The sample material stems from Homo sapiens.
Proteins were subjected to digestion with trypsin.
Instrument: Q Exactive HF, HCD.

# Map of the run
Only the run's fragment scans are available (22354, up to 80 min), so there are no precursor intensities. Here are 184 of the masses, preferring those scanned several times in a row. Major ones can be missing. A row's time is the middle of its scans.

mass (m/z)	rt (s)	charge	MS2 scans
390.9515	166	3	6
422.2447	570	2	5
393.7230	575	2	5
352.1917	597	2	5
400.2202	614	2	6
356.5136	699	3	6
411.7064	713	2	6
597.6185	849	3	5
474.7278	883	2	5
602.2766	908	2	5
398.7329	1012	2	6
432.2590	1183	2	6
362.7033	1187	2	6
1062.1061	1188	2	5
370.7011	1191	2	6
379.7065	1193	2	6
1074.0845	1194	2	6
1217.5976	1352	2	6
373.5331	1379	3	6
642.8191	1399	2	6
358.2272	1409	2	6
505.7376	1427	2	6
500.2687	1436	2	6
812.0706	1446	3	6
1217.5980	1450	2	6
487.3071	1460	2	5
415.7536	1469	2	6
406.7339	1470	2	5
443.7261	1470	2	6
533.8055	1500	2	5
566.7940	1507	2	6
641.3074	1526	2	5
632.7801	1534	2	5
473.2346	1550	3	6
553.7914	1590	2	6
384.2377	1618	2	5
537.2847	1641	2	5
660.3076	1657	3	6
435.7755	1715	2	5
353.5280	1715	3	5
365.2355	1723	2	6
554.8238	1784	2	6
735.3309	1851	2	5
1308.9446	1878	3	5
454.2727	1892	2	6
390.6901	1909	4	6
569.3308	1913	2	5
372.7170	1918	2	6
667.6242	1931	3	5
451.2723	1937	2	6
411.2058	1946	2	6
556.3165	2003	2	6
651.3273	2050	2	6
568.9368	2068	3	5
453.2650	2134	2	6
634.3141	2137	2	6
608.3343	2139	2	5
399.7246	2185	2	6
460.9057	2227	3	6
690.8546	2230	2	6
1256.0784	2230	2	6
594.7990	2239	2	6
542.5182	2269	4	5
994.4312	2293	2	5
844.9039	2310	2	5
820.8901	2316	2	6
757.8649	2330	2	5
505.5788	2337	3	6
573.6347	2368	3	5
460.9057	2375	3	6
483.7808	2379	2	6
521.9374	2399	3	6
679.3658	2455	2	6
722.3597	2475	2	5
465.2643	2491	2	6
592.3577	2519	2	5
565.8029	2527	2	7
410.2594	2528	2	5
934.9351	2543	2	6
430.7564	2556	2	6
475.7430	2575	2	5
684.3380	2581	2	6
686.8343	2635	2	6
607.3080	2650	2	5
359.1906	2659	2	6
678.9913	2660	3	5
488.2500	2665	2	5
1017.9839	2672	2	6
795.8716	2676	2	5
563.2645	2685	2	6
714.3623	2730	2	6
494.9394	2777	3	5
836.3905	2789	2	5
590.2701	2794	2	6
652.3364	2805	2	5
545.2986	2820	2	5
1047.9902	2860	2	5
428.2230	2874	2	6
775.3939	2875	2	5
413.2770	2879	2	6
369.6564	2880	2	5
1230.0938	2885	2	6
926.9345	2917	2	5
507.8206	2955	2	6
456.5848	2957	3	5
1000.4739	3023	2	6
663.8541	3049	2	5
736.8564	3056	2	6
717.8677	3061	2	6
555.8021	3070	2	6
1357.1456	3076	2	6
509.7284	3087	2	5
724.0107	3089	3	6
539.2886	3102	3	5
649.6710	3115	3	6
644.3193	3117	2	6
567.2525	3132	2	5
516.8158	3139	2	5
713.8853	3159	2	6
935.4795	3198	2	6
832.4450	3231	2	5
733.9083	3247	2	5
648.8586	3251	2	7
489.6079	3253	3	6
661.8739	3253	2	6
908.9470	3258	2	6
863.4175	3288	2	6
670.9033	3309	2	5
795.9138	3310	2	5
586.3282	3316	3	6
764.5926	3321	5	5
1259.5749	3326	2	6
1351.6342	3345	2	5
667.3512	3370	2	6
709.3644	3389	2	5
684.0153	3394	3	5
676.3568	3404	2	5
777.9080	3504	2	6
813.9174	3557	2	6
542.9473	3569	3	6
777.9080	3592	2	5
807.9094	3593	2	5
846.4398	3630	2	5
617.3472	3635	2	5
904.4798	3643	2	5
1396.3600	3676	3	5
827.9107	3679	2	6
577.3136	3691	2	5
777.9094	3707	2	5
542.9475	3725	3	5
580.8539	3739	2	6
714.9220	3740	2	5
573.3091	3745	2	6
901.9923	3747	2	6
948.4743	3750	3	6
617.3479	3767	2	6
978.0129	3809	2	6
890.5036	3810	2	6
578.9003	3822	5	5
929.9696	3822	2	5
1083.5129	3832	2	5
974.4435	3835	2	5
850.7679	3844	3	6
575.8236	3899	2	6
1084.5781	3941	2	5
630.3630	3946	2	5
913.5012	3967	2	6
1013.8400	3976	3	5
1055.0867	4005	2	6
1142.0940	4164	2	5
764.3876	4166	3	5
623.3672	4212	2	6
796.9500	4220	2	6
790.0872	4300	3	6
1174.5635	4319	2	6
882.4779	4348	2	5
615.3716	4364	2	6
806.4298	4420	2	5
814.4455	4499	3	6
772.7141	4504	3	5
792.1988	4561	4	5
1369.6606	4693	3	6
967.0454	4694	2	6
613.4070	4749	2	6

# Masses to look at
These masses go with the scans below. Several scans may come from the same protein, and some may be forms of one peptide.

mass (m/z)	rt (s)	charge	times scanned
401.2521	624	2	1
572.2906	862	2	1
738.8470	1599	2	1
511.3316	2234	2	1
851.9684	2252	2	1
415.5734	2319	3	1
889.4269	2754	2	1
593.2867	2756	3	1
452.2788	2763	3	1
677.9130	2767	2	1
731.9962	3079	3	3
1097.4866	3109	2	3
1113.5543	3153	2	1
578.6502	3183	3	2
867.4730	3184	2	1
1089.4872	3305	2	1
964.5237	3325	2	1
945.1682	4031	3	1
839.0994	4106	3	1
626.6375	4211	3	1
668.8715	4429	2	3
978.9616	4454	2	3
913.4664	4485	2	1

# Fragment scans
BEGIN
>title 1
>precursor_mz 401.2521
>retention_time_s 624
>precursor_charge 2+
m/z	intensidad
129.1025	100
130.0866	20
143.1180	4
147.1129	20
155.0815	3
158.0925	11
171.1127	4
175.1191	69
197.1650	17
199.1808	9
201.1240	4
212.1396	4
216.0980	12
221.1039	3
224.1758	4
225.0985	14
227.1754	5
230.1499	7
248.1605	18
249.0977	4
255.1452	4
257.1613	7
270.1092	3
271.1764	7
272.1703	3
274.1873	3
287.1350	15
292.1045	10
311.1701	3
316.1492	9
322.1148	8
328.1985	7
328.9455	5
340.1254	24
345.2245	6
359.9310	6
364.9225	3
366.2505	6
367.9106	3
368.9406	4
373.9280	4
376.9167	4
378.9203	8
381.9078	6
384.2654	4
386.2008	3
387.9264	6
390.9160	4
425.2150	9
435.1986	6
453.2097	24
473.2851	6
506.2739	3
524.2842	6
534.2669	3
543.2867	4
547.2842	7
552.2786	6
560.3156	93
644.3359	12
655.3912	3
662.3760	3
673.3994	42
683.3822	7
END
ID: KISQAVR
Certainty: 99%
Next best: nothing close
Interpreted peaks:
560.32: y5
175.12: y1
673.40: y6
287.14: internal SQA
158.09: y1-17
328.20: y3-17
257.16: y2-17
473.29: y4
345.22: y3
224.18: b2-18
543.29: y5-17
655.39: y6-18
386.20: internal SQAV
274.19: y2
Apparently also in the isolation window: HSDLVTK/2 at m/z 400.22, with y1 147.11, b2 225.10, y2 248.16, b3 340.13, b4 453.21, b5 552.28, y6 662.38

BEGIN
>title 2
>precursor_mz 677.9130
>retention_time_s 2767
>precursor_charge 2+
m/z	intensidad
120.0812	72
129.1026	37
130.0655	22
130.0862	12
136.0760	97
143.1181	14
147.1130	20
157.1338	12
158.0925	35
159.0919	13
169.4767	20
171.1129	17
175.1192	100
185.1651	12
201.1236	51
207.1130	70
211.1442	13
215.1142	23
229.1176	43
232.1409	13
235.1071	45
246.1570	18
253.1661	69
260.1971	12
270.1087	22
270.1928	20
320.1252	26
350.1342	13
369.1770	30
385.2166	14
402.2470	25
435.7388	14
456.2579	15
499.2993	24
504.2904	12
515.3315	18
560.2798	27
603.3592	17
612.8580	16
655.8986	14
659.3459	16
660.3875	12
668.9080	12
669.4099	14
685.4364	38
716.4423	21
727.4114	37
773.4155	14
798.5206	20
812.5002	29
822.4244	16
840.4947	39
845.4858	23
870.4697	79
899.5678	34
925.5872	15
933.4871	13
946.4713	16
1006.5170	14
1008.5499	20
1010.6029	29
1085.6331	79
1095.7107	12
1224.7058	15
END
ID: IRGETLGIIGLGR
Certainty: 99%
Next best: nothing close
Interpreted peaks:
175.12: y1
1085.63: y11
253.17: b2-17
840.49: b8
685.44: y7
727.41: b7
158.09: y1-17
899.57: y9
812.50: a8
1010.60: b10
402.25: y4
215.11: y2-17
270.19: b2
798.52: y8
515.33: y5
612.86: y12-17^2
1224.71: y12-17
456.26: b4
385.22: y4-17
669.41: precursor-18^2 M+1
232.14: y2
668.91: precursor-18^2
Apparently also in the isolation window: SFLYEIVSNKR/2 at m/z 678.37, with b2 235.11, y4 504.29, y5 603.36, y6 716.44, y7 845.49, y8 1008.55

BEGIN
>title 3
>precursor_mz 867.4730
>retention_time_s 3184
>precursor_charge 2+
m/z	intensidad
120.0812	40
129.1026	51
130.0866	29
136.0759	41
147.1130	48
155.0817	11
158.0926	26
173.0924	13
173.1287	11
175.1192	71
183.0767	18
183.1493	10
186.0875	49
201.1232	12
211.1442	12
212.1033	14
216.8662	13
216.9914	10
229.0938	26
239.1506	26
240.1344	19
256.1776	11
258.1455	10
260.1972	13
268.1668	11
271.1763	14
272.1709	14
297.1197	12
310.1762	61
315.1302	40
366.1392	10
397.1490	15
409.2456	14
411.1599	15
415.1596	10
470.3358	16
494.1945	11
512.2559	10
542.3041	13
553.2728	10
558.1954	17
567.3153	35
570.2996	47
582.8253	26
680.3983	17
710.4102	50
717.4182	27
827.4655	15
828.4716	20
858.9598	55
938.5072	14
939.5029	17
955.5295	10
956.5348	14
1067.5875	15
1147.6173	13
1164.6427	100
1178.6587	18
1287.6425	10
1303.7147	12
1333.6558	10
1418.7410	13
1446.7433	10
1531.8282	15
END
ID: NAEVRPPFTYASLIR
Certainty: 99%
Next best: nothing close
Interpreted peaks:
1164.64: y10
175.12: y1
858.96: precursor-17^2
710.41: y12^2
186.09: b2
570.30: b5
136.08: Y immonium
120.08: F immonium
315.13: b3
158.09: a2
582.83: y10^2
1531.83: y13-17
1067.59: y9
271.18: y2-17
1147.62: y10-17
1418.74: a13
542.30: a5
297.12: b3-18
201.12: internal SL
1303.71: y11-17
173.13: internal SL-28
256.18: internal VR
1333.66: b12
553.27: b5-17
1446.74: b13
Apparently also in the isolation window: EAGGNM(ox)SIQFLGTVYK/2 at m/z 865.93, with y1 147.11, y2 310.18, y3 409.25, y5 567.32, y6 680.40, y7 827.47, y8 955.53

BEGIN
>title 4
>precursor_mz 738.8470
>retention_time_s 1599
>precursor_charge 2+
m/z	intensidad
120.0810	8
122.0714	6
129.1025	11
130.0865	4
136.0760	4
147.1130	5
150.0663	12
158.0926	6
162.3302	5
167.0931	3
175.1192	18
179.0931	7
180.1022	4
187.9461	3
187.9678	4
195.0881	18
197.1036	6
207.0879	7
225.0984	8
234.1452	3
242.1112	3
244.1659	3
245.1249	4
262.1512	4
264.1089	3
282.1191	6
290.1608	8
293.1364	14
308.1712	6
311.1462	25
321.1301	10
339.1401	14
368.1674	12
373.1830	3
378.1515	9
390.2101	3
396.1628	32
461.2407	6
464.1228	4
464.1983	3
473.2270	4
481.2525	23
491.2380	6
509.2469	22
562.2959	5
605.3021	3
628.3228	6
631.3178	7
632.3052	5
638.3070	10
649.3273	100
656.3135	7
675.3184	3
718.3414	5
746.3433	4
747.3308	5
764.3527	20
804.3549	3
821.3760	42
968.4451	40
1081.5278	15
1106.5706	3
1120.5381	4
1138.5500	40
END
ID: GGSHGLFGN(deam)STAQSR
Certainty: 99%
Next best: nothing close
Interpreted peaks:
649.33: y6
821.38: y8
968.45: y9
1138.55: y11
396.16: b5
311.15: a4
481.25: a6
509.25: b6
764.35: y7
175.12: y1
195.09: internal HG
1081.53: y10
339.14: b4
368.17: a5
638.31: y12^2
321.13: b4-18
378.15: b5-18
225.10: internal SH
120.08: F immonium
656.31: b7
631.32: y6-18
207.09: internal SH-18
282.12: internal GSH
158.09: y1-17
197.10: internal SH-28
491.24: b6-18
308.17: internal HGL
628.32: a7
562.30: y5
747.33: y7-17
632.31: y6-17
262.15: y2
1120.54: y11-18
245.12: y2-17
746.34: y7-18
804.35: y8-17
264.11: internal GSH-18
373.18: y3-17
167.09: internal HG-28
390.21: y3

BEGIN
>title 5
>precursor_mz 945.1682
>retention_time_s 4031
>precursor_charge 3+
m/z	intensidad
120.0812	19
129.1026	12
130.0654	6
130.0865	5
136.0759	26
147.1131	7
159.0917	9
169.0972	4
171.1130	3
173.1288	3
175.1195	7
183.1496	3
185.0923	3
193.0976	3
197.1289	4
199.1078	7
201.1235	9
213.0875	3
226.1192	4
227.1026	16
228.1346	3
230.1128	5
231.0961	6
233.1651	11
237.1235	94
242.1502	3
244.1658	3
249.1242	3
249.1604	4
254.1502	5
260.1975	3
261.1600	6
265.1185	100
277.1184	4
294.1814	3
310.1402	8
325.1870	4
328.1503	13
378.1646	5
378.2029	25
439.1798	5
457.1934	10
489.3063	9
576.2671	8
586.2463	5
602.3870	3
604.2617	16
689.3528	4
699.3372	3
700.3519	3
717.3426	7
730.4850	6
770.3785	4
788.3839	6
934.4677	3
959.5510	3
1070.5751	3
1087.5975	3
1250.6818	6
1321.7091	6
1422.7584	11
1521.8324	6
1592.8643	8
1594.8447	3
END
ID: TYLFPETEFIAVTAYQNDKITQLK
Certainty: 90%
Next best: nothing close
Interpreted peaks:
265.12: b2
237.12: a2
136.08: Y immonium
378.20: b3
120.08: F immonium
227.10: internal PE
604.26: internal PETEF
328.15: internal PET
129.10: y1-18
1422.76: y12
233.17: internal LF-28
457.19: internal PETE
201.12: internal VT
489.31: y4
310.14: internal PET-18
1592.86: y14
199.11: internal PE-28
717.34: internal PETEFI
147.11: y1
1250.68: y10
1321.71: y11
231.10: internal ET
1521.83: y13
730.49: y6
261.16: internal LF
130.09: y1-17
230.11: internal TQ
378.16: internal TEF
277.12: internal EF
959.55: y8
242.15: internal QL
173.13: internal VT-28
602.39: y5
213.09: internal ET-18
249.12: internal EF-28
260.20: y2
1070.58: y9-17
171.11: internal AV

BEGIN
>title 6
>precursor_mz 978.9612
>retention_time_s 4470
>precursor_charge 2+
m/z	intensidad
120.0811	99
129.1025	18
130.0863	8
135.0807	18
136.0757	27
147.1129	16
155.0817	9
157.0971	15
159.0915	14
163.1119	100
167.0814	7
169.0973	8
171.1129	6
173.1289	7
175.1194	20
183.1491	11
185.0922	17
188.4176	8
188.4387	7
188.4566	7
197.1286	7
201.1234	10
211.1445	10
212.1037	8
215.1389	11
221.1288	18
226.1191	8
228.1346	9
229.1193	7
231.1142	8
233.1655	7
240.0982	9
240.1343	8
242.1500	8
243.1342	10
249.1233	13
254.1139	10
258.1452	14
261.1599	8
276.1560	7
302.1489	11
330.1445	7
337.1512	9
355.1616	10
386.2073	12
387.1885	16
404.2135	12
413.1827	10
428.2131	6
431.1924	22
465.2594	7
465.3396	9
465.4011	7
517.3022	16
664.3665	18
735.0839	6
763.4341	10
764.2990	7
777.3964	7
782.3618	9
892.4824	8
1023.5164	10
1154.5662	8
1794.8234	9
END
ID: (pyro)-QAFTPSSTMMEVFLQEK
Certainty: 99%
Next best: nothing close
Interpreted peaks:
120.08: F immonium
431.19: b4
664.37: y5
129.10: y1-18
517.30: y4
147.11: y1
387.19: y3-17
258.15: y2-18
404.21: y3
386.21: y3-18
302.15: a3
763.43: y6
1023.52: y8
413.18: b4-18
155.08: a2
130.09: y1-17
1154.57: y9
892.48: y7
330.14: b3
276.16: y2

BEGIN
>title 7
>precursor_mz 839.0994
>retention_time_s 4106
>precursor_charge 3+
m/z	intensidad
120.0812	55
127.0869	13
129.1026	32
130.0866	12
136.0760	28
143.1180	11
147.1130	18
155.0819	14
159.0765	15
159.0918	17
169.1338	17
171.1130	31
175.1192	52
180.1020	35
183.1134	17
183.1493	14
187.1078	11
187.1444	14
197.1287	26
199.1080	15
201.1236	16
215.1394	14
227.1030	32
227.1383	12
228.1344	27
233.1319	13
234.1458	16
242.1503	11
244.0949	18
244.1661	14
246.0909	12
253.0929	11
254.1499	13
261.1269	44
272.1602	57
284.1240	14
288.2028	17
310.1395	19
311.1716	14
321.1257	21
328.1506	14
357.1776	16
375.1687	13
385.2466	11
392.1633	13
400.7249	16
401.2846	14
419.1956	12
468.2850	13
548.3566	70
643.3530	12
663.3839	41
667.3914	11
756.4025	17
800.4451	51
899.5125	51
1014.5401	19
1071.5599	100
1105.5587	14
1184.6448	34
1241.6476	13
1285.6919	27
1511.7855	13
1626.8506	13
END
ID: TGILMLNM(ox)GGPETLGDVHDFLLR
Certainty: 60%
Next best: TGILM(ox)LNMGGPETLGDVHDFLLR, probability 40%
Interpreted peaks, assuming the first:
1071.56: y9
548.36: y4
272.16: b3
120.08: F immonium
175.12: y1
800.45: y6
899.51: y7
663.38: y5
1184.64: y10
227.10: internal PE
171.11: internal GI
228.13: internal LN
1285.69: y11
197.13: internal TL-18
310.14: internal PET-18
1014.54: y8
756.40: y13^2
288.20: y2
400.72: y6^2
159.08: b2
199.11: internal PE-28
401.28: y3
155.08: internal GP
328.15: internal PET
244.17: a3
187.14: internal TL-28
284.12: internal GPE
215.14: internal TL
375.17: internal LNM(ox)
127.09: internal GP-28
1511.79: y13
254.15: b3-18
643.35: y11^2
253.09: internal HD
143.12: internal GI-28
385.25: b4

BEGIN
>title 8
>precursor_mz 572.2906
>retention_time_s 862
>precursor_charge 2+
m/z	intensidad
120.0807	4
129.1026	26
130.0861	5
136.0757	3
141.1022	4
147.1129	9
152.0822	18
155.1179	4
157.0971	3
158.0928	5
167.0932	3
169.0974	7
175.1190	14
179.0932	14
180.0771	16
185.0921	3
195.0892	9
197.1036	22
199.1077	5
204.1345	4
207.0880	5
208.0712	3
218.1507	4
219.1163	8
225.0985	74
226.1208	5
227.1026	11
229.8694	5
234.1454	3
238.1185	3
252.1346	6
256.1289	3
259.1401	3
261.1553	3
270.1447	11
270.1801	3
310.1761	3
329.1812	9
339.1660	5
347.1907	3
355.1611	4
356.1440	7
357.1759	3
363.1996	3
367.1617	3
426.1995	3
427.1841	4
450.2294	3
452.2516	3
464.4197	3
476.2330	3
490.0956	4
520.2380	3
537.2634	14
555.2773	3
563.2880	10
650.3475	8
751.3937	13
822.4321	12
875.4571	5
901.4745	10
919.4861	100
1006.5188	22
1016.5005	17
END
ID: HSPATISSSTR
Certainty: 99%
Next best: nothing close
Interpreted peaks:
919.49: y9
225.10: b2
197.10: a2
1006.52: y10
175.12: y1
537.26: y5
751.39: y7
822.43: y8
270.14: internal PAT
563.29: precursor-18^2
901.47: y9-18
650.35: y6
169.10: internal PA
252.13: internal PAT-18
158.09: y1-17
207.09: b2-18
141.10: internal PA-28
238.12: internal SPA-18
157.10: internal SP-28
259.14: y2-17
450.23: y4
185.09: internal SP
256.13: internal SPA
520.24: y5-17
363.20: y3
357.18: internal SPAT

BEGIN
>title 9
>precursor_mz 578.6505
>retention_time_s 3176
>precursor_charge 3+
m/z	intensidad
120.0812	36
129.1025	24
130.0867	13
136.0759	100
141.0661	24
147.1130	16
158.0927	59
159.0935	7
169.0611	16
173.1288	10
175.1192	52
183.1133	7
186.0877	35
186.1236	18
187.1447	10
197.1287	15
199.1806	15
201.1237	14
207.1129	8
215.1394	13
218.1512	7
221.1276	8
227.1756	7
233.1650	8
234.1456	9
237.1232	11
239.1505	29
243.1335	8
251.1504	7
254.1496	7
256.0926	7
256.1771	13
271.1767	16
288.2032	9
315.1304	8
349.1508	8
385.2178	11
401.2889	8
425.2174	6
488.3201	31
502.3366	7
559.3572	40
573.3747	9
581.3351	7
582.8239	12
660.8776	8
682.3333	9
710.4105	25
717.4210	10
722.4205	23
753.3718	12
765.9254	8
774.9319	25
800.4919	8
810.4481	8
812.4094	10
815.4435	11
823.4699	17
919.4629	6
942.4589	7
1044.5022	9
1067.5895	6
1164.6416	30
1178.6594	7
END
Same neutral mass as scan 3, at another charge and at about the same time. Shared peaks include that scan's b2, b3, y1, y9, y10, y10^2 and y12^2.
ID: NAEVRPPFTYASLIR
Certainty: 99%
Next best: nothing close
Interpreted peaks:
136.08: Y immonium
158.09: a2
175.12: y1
559.36: y5
120.08: F immonium
186.09: b2
488.32: y4
1164.64: y10
710.41: y12^2
774.93: y13^2
722.42: y6
823.47: y7
169.06: b2-17
271.18: y2-17
199.18: internal LI-28
201.12: internal SL
256.18: internal VR
582.82: y10^2
385.22: internal EVR
173.13: internal SL-28
288.20: y2
810.45: y14^2
401.29: y3
765.93: y13-18^2
315.13: b3
660.88: y11^2
227.18: internal LI
183.11: internal SL-18
1067.59: y9

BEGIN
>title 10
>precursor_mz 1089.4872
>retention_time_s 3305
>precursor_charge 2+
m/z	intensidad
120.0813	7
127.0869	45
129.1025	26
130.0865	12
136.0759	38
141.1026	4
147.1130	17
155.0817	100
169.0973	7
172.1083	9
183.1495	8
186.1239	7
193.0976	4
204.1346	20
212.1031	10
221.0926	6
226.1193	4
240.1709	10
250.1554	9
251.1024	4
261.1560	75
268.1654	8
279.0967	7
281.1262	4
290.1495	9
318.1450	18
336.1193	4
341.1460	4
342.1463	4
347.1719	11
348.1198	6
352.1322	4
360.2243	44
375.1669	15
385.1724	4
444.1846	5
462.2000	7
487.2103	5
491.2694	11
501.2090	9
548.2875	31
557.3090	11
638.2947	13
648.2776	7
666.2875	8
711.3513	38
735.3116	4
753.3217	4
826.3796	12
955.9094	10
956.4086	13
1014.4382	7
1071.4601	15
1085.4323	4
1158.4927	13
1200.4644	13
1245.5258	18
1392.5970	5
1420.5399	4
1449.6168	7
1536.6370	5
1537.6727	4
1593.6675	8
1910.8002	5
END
ID: GPIPGYGSGFSSGGMDYGMVGGK
Certainty: 99%
Next best: nothing close
Interpreted peaks:
155.08: b2
261.16: y3
127.09: a2
360.22: y4
136.08: Y immonium
711.35: y7
548.29: y6
129.10: y1-18
204.13: y2
1245.53: y13
318.15: internal PGY
147.11: y1
375.17: internal PGYG
1071.46: y11
1158.49: y12
956.41: y20^2 M+1
130.09: y1-17
826.38: y8
491.27: y5
240.17: a3
955.91: y20^2
250.16: b3-18
1593.67: y17
268.17: b3
1449.62: y15
120.08: F immonium
186.12: y2-18
462.20: internal PGYGS
1014.44: y10
279.10: internal DY
221.09: internal GY
1536.64: y16
1392.60: y14
1910.80: y20
336.12: internal DYG
251.10: internal DY-28
193.10: internal GY-28
352.13: internal YGM

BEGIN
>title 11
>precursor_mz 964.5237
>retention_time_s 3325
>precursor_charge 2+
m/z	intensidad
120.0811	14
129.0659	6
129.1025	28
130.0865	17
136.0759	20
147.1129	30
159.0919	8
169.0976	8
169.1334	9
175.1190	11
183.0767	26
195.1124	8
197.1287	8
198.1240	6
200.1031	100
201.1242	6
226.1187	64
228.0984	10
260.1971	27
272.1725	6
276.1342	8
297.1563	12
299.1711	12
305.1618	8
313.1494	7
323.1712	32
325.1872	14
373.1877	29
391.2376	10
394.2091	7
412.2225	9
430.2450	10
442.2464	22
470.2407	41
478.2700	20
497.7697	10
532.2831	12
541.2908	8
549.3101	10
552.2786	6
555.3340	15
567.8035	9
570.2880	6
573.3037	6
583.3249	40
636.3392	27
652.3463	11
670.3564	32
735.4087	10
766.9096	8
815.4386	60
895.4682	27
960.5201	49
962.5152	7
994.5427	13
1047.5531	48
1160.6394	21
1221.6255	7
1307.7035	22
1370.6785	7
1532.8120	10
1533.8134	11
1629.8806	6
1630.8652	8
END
ID: AQVPPQFISPQVSASMLK
Certainty: 99%
Next best: nothing close
Interpreted peaks:
200.10: b2
226.12: internal PQ
815.44: y15^2
960.52: y9
1047.55: y10
470.24: internal PPQF
583.32: internal PPQFI
670.36: internal PPQFIS
323.17: internal PPQ
147.11: y1
373.19: internal PQF
129.10: y1-18
636.34: y6
260.20: y2
183.08: b2-17
1307.70: y12
1160.64: y11
478.27: y4
130.09: y1-17
325.19: internal QVP
120.08: F immonium
299.17: b3
532.28: y5-17
1533.81: y14 M+1
1532.81: y14
391.24: y3
549.31: y5
735.41: y7
412.22: internal SPQV
169.13: internal VP-28
197.13: internal VP
766.91: y14^2
276.13: internal QF
195.11: internal PP
313.15: internal SPQ
198.12: internal PQ-28
1629.88: y15
570.29: internal PQVSAS
573.30: internal PQFIS
201.12: internal IS

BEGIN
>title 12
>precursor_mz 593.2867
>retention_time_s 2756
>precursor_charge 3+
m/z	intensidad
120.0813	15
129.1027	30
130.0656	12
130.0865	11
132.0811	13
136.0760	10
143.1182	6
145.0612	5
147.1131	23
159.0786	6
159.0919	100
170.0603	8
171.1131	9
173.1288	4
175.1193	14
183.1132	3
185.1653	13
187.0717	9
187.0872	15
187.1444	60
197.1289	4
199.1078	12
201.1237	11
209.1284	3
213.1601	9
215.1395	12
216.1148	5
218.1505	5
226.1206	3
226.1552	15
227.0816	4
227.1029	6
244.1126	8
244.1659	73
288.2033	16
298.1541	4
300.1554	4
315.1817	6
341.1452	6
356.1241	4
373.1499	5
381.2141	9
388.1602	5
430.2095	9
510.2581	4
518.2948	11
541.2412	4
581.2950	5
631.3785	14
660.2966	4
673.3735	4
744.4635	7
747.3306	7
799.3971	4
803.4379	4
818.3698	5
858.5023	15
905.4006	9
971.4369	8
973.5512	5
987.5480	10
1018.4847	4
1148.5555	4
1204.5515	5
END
ID: SGWGELSASTEWKDPK
Certainty: 90%
Next best: nothing close
Interpreted peaks:
159.09: W immonium
244.17: y2
129.10: y1-18
147.11: y1
226.16: y2-18
130.09: y1-17
430.21: internal WKD
145.06: b2
388.16: b4
373.15: internal WGE
673.37: y5
300.16: internal GEL
1148.56: y10

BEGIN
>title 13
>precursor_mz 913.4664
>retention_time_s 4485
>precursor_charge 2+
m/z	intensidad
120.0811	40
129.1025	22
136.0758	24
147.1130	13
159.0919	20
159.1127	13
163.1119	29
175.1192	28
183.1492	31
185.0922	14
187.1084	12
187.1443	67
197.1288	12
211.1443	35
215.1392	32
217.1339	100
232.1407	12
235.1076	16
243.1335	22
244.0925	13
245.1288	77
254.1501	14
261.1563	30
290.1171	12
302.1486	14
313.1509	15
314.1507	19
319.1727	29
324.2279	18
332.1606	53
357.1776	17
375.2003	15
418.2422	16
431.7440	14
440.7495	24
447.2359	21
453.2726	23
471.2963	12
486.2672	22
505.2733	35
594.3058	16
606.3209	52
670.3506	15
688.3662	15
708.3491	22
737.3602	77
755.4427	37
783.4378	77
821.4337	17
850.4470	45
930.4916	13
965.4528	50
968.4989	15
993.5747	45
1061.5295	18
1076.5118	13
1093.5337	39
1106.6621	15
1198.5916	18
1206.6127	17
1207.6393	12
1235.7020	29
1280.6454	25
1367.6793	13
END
ID: TLPFSPSQFLNFWNK
Certainty: 99%
Next best: nothing close
Interpreted peaks:
187.14: a2
120.08: F immonium
215.14: b2
261.16: y2
1280.65: y10
708.35: y5
129.10: y1-18
447.24: y3
159.09: W immonium
821.43: y6
594.31: y4
968.50: y7
147.11: y1
1367.68: y11
197.13: b2-18
Apparently also in the isolation window: ITGMLLEIDNSELLHMLESPESLR/3 at m/z 914.14, with y1 175.12, y6 688.37, y8 930.49, y9 1061.53, y10 1198.59

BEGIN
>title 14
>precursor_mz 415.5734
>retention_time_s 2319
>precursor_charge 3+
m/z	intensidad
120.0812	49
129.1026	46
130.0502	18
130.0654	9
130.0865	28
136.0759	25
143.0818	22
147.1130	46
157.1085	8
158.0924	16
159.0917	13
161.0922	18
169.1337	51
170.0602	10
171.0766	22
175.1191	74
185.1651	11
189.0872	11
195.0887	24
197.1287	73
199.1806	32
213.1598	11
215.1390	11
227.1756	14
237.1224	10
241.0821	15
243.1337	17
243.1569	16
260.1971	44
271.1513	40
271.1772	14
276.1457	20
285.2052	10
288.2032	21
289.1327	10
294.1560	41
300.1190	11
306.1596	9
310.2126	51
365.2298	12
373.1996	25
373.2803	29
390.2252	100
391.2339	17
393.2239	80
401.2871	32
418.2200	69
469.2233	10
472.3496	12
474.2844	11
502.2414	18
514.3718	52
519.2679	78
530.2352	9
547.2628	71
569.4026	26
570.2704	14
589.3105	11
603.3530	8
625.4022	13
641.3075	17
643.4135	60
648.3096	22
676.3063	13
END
ID: RGGFEEPVLLK
Certainty: 99%
Next best: nothing close
Interpreted peaks:
390.23: a4
519.27: a5
547.26: b5
418.22: b4
310.21: internal PVL
120.08: F immonium
147.11: y1
129.10: y1-18
260.20: y2
271.15: b3
373.28: y3
130.09: y1-17
569.40: y5
648.31: a6
243.16: a3
676.31: b6
472.35: y4
285.21: y5^2
530.24: b5-17
Apparently also in the isolation window: HGVVPLATYMR/3 at m/z 415.23, with y1 175.12, b2 195.09, b3 294.16, y2 306.16, b4 393.22, y3 469.22, y4 570.27, y5 641.31

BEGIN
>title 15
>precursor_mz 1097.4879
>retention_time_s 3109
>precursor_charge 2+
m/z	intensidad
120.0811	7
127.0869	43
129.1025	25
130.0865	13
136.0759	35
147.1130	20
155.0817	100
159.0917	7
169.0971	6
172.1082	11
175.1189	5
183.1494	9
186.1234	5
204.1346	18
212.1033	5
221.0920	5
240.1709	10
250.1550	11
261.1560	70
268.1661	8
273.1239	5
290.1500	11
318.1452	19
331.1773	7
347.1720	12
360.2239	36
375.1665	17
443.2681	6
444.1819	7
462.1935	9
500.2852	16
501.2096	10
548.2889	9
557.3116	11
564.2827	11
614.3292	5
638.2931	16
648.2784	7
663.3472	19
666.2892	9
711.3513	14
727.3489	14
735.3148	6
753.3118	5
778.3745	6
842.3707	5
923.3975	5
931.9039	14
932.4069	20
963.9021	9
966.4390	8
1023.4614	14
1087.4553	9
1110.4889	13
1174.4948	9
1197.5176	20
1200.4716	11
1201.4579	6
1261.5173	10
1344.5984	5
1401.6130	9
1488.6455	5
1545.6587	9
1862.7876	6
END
Compared with scan 10, the neutral mass is about 16.00 Da heavier. Shared peaks include that scan's b2, b3, y1, y2, y3 and y4. Moved by the same mass: that scan's y6 to 564.28, y7 to 727.35, y8 to 842.37, y11 to 1087.46, y12 to 1174.49.
ID: GPIPGYGSGFSSGGMDYGM(ox)VGGK
Certainty: 95%
Next best: nothing close
Interpreted peaks:
155.08: b2
261.16: y3
127.09: a2
360.22: y4
136.08: Y immonium
129.10: y1-18
1197.52: y13-64
147.11: y1
932.41: y20-64^2 M+1
663.35: y7-64
318.15: internal PGY
204.13: y2
375.17: internal PGYG
500.29: y6-64
931.90: y20-64^2
711.35: b8-18
1023.46: y11-64
727.35: y7
1110.49: y12-64
130.09: y1-17
564.28: y6
250.16: b3-18
240.17: a3
1261.52: y13
963.90: y20^2
1401.61: y15-64
1174.49: y12
1545.66: y17-64
1087.46: y11
268.17: b3
966.44: y10-64
120.08: F immonium
778.37: y8-64
186.12: y2-18
221.09: internal GY
1344.60: y14-64
842.37: y8
1488.65: y16-64

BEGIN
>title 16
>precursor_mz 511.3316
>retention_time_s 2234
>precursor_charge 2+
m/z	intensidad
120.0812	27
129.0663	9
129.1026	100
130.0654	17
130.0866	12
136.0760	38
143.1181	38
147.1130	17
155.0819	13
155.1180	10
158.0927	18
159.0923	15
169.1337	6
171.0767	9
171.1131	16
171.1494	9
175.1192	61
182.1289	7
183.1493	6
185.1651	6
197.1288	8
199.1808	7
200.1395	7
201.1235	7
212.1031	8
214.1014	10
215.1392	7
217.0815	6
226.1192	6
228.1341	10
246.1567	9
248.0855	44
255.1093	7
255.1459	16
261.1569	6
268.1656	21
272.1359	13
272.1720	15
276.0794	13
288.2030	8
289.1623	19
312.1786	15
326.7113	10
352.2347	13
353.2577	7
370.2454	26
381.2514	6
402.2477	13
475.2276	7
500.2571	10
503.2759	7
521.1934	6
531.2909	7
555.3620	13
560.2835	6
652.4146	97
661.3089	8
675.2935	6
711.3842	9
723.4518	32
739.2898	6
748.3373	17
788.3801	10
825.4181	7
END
ID: GLKAPGIIPR
Certainty: 99%
Next best: nothing close
Interpreted peaks:
652.41: y6
175.12: y1
143.12: a2
723.45: y7
370.25: b4
268.17: internal PGI
158.09: y1-17
171.11: b2
255.15: y2-17
272.17: y2
352.23: b4-18
555.36: y5
326.71: y6^2
381.25: internal PGII
226.12: internal APG

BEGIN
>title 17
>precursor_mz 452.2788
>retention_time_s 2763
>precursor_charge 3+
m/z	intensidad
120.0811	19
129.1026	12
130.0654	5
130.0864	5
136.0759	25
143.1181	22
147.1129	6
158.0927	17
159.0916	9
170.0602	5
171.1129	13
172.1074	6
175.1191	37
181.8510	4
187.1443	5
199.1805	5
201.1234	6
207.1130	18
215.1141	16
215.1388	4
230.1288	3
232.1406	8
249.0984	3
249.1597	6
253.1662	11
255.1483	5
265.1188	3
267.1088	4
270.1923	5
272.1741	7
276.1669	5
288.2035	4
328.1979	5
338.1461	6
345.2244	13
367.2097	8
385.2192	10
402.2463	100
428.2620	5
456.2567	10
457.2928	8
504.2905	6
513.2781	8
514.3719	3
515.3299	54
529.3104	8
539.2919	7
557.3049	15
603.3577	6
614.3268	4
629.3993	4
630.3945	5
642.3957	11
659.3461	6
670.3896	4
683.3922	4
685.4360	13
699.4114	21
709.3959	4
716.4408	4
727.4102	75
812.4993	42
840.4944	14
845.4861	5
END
The same neutral mass as scan 2, at another charge and at about the same time. The peaks in common include that scan's b4, b7, b8, y1, y2, y4, y5 and y7.
ID: IRGETLGIIGLGR
Certainty: 99%
Next best: nothing close
Interpreted peaks:
402.25: y4
727.41: b7
515.33: y5
812.50: a8
175.12: y1
143.12: internal LG-28
699.41: a7
158.09: y1-17
215.11: y2-17
557.30: b5
840.49: b8
685.44: y7
345.22: y3
171.11: internal LG
642.40: a6
253.17: b2-17
456.26: b4
385.22: y4-17
529.31: a5
232.14: y2
539.29: b5-18
328.20: y3-17
270.19: b2
187.14: internal TL-28
428.26: a4
670.39: b6
709.40: b7-18
215.14: internal TL
Apparently also in the isolation window: SFLYEIVSNKR/3 at m/z 452.58, with y4 504.29, y5 603.36, y6 716.44, y7 845.49

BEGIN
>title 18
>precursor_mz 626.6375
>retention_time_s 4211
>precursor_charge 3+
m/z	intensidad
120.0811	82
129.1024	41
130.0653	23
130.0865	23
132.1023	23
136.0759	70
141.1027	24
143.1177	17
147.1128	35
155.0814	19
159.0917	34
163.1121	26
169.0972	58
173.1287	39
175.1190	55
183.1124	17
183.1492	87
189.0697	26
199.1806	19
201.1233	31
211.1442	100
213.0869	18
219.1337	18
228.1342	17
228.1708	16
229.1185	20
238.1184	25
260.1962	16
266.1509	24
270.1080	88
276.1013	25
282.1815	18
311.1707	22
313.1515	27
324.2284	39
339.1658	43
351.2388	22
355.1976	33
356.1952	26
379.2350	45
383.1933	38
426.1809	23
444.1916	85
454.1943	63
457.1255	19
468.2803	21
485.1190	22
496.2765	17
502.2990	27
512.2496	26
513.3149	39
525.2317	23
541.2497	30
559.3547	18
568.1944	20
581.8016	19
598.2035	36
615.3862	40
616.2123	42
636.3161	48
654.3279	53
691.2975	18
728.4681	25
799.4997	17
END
ID: MGSPAPLLPGDLLGGGSDSI and an aluminium ion in place of three protons (+23.958 Da), position not fixed by the fragments
Certainty: 40%
Next best: nothing close
Interpreted peaks:
270.11: internal PGD
444.19: b5
654.33: b7
636.32: b7-18
379.24: internal PAPL
616.21: y7
324.23: internal PLL
383.19: internal LPGD
598.20: y7-18
201.12: y2-18
541.25: b6
313.15: internal GSPA
189.07: b2
276.10: b3
266.15: internal PAP
132.10: y1
426.18: b5-18
219.13: y2
282.18: internal APL
228.13: internal LGG
496.28: internal PGDLL

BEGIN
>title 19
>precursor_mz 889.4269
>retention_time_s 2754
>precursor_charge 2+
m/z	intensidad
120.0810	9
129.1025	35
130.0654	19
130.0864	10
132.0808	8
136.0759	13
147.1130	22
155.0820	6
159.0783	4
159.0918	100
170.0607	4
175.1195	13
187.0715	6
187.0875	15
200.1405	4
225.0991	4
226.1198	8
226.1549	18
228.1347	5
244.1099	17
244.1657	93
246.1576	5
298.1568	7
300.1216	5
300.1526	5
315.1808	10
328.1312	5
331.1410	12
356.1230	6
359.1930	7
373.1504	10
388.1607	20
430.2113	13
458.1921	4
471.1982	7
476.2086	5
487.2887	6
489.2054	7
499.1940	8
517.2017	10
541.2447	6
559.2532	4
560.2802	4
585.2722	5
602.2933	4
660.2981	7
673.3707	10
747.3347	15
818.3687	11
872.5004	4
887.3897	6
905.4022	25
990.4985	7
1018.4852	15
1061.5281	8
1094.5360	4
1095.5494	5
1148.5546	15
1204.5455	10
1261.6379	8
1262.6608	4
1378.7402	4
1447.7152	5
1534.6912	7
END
Same neutral mass as scan 12, in a different charge state and at about the same time. Shared peaks include that scan's b4, y1, y2, y5 and y10.
ID: SGWGELSASTEWKDPK
Certainty: 99%
Next best: nothing close
Interpreted peaks:
159.09: W immonium
244.17: y2
129.10: y1-18
147.11: y1
388.16: b4
226.15: y2-18
244.11: internal GW
1148.55: y10
430.21: internal WKD
331.14: b3
130.09: y1-17
673.37: y5
373.15: internal WGE
517.20: b5
315.18: internal WK
499.19: b5-18
1061.53: y9
1261.64: y11
990.50: y8
1534.69: b14
359.19: y3
487.29: y4
187.07: internal GE
1447.72: y13
559.25: internal EWKD
159.08: internal SA

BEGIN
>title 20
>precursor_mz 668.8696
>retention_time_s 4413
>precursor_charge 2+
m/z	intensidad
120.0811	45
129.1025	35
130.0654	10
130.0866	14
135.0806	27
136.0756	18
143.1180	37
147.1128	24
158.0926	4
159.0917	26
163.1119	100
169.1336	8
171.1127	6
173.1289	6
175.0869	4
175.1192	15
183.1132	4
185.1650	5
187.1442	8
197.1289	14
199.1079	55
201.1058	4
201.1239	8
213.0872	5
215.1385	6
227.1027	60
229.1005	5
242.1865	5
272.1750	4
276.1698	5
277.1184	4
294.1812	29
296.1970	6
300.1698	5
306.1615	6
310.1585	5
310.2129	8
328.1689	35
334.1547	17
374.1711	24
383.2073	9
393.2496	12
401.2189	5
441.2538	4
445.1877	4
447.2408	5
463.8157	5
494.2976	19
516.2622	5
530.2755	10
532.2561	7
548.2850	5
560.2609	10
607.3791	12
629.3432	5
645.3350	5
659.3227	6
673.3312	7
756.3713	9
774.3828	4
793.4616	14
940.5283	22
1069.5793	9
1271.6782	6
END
ID: GIPEFWLTVFK
Certainty: 99%
Next best: nothing close
Interpreted peaks:
120.08: F immonium
143.12: a2
129.10: y1-18
294.18: y2
159.09: W immonium
374.17: internal PEF
147.11: y1
940.53: y7
494.30: y4
130.09: y1-17
793.46: y6
393.25: y3
607.38: y5
1069.58: y8
383.21: internal WLT-18
673.33: internal PEFWL
171.11: b2
548.29: internal FWLT
401.22: internal WLT
447.24: internal FWL
276.17: y2-18
774.38: internal PEFWLT

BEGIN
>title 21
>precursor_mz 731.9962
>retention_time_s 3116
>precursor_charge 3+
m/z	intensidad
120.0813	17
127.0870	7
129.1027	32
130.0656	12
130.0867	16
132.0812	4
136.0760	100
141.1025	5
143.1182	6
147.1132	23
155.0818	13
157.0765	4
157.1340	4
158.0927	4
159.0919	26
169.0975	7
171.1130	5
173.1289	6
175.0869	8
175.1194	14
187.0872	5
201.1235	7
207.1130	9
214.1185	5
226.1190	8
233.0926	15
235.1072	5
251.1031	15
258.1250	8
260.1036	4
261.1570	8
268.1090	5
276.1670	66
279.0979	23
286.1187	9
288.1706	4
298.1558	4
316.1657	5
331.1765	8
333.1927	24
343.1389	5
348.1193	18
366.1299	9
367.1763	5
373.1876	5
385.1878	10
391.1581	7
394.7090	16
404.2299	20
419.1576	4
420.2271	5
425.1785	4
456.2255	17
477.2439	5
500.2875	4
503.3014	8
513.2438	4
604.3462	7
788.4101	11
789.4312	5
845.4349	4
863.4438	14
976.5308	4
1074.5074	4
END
ID: GPIPGYGSGFSSGGMDYGM(ox)VGGK
Certainty: 35%
Next best: GPIPGYGSGFSSGGM(ox)DYGMVGGK, probability 25%
Interpreted peaks, assuming the first:
136.08: Y immonium
129.10: y1-18
147.11: y1
404.23: b5-18
120.08: F immonium
130.09: y1-17
155.08: b2
261.16: y3
127.09: a2
214.12: internal VGG

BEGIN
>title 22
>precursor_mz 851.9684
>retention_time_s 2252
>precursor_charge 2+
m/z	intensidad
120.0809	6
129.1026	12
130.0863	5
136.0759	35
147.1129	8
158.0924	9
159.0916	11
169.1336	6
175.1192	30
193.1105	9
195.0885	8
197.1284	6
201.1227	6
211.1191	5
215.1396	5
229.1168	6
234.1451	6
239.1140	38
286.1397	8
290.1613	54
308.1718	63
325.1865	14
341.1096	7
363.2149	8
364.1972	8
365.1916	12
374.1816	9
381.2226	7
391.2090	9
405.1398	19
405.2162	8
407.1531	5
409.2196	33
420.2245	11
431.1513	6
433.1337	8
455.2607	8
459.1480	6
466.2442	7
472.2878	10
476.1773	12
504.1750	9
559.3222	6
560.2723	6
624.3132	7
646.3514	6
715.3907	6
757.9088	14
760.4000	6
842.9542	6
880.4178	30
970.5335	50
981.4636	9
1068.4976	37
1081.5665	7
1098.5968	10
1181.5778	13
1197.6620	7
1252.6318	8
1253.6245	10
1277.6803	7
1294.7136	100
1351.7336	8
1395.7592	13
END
ID: GLHTPVQPLNSSPSLR
Certainty: 99%
Next best: nothing close
Interpreted peaks:
1294.71: y12
308.17: b3
290.16: b3-18
970.53: y9
239.11: internal HT
409.22: b4
175.12: y1
325.19: internal PVQ
757.91: y14-18^2
1395.76: y13
472.29: y4
1098.60: y10
158.09: y1-17
391.21: b4-18
455.26: y4-17
381.22: a4
1277.68: y12-17
1197.66: y11
1081.57: y10-17
842.95: precursor-18^2
559.32: y5
760.40: y7
715.39: b7-18
197.13: internal PV
169.13: internal PV-28
201.12: internal SL
646.35: y6
211.12: internal HT-28

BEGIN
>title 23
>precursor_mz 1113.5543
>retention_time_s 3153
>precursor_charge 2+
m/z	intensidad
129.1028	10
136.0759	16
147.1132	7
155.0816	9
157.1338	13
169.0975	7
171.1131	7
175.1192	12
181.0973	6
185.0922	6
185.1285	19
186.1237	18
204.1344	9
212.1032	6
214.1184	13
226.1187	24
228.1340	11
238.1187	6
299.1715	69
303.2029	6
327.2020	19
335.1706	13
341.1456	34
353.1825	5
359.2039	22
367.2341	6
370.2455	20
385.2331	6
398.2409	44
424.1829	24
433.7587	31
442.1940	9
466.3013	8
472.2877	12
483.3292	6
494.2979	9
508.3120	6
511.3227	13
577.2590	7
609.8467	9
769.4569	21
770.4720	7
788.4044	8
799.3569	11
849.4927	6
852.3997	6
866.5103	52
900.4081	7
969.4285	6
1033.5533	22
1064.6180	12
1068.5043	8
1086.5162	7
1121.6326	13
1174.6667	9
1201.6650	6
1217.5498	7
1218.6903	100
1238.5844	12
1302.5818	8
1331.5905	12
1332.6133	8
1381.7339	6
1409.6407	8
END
ID: AINVLLEGNPDTHSWEM(ox)VGK
Certainty: 90%
Next best: nothing close
Interpreted peaks:
299.17: b3
398.24: b4
370.25: a4
185.13: b2
327.20: internal INV
186.12: y2-18
511.32: b5
157.13: a2
1238.58: y11-64
129.10: y1-18
204.13: y2
494.30: b5-17
1302.58: y11
1409.64: y13-64
147.11: y1
852.40: y7
303.20: y3
483.33: a5

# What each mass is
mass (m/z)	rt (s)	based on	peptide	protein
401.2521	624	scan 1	KISQAVR	TNRC6B
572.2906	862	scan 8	HSPATISSSTR	TBX3
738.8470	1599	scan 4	GGSHGLFGN(deam)STAQSR	TNRC6B
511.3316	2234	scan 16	GLKAPGIIPR	ATP5F1A
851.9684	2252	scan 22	GLHTPVQPLNSSPSLR	TNRC6B
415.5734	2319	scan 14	RGGFEEPVLLK	SAMHD1
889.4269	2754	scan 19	SGWGELSASTEWKDPK	TNRC6B
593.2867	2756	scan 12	SGWGELSASTEWKDPK	TNRC6B
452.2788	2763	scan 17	IRGETLGIIGLGR	CTBP1
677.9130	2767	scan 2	IRGETLGIIGLGR	CTBP1
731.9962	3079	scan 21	GPIPGYGSGFSSGGMDYGM(ox)VGGK (only a guess)	TNRC6B, if the peptide is right
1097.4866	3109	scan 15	GPIPGYGSGFSSGGMDYGM(ox)VGGK	TNRC6B
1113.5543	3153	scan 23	AINVLLEGNPDTHSWEM(ox)VGK	UBAP2L
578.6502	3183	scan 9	NAEVRPPFTYASLIR	FOXP1
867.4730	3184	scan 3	NAEVRPPFTYASLIR	FOXP1
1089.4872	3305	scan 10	GPIPGYGSGFSSGGMDYGMVGGK	TNRC6B
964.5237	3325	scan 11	AQVPPQFISPQVSASMLK	TNRC6B
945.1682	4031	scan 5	TYLFPETEFIAVTAYQNDKITQLK	TBX3
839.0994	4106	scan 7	TGILMLNM(ox)GGPETLGDVHDFLLR (site uncertain)	FECH
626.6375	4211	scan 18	MGSPAPLLPGDLLGGGSDSI and an aluminium ion in place of three protons (+23.958 Da), position not fixed by the fragments (only a guess)	TNRC6B, if the peptide is right
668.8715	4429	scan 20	GIPEFWLTVFK	NAP1L1
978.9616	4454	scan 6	(pyro)-QAFTPSSTMMEVFLQEK	UBAP2L
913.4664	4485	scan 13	TLPFSPSQFLNFWNK	MYBL2

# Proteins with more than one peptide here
- Scans 1, 4, 10, 11, 12, 15, 19 and 22: 6 peptides of Trinucleotide repeat-containing gene 6B protein (TNRC6B, Q9UPQ9). These scans cover residues 678-693, 1195-1243, 1300-1306 and 1366-1388 of its 1833 residues. Scans 18 and 21 may belong here too.
- Scans 5 and 8: 2 peptides of T-box transcription factor TBX3 (TBX3, O15119). These scans cover residues 270-293 and 437-447 of its 743 residues.
- Scans 6 and 23: 2 peptides of Ubiquitin-associated protein 2-like (UBAP2L, Q14157). These scans cover residues 82-101 and 422-438 of its 1087 residues.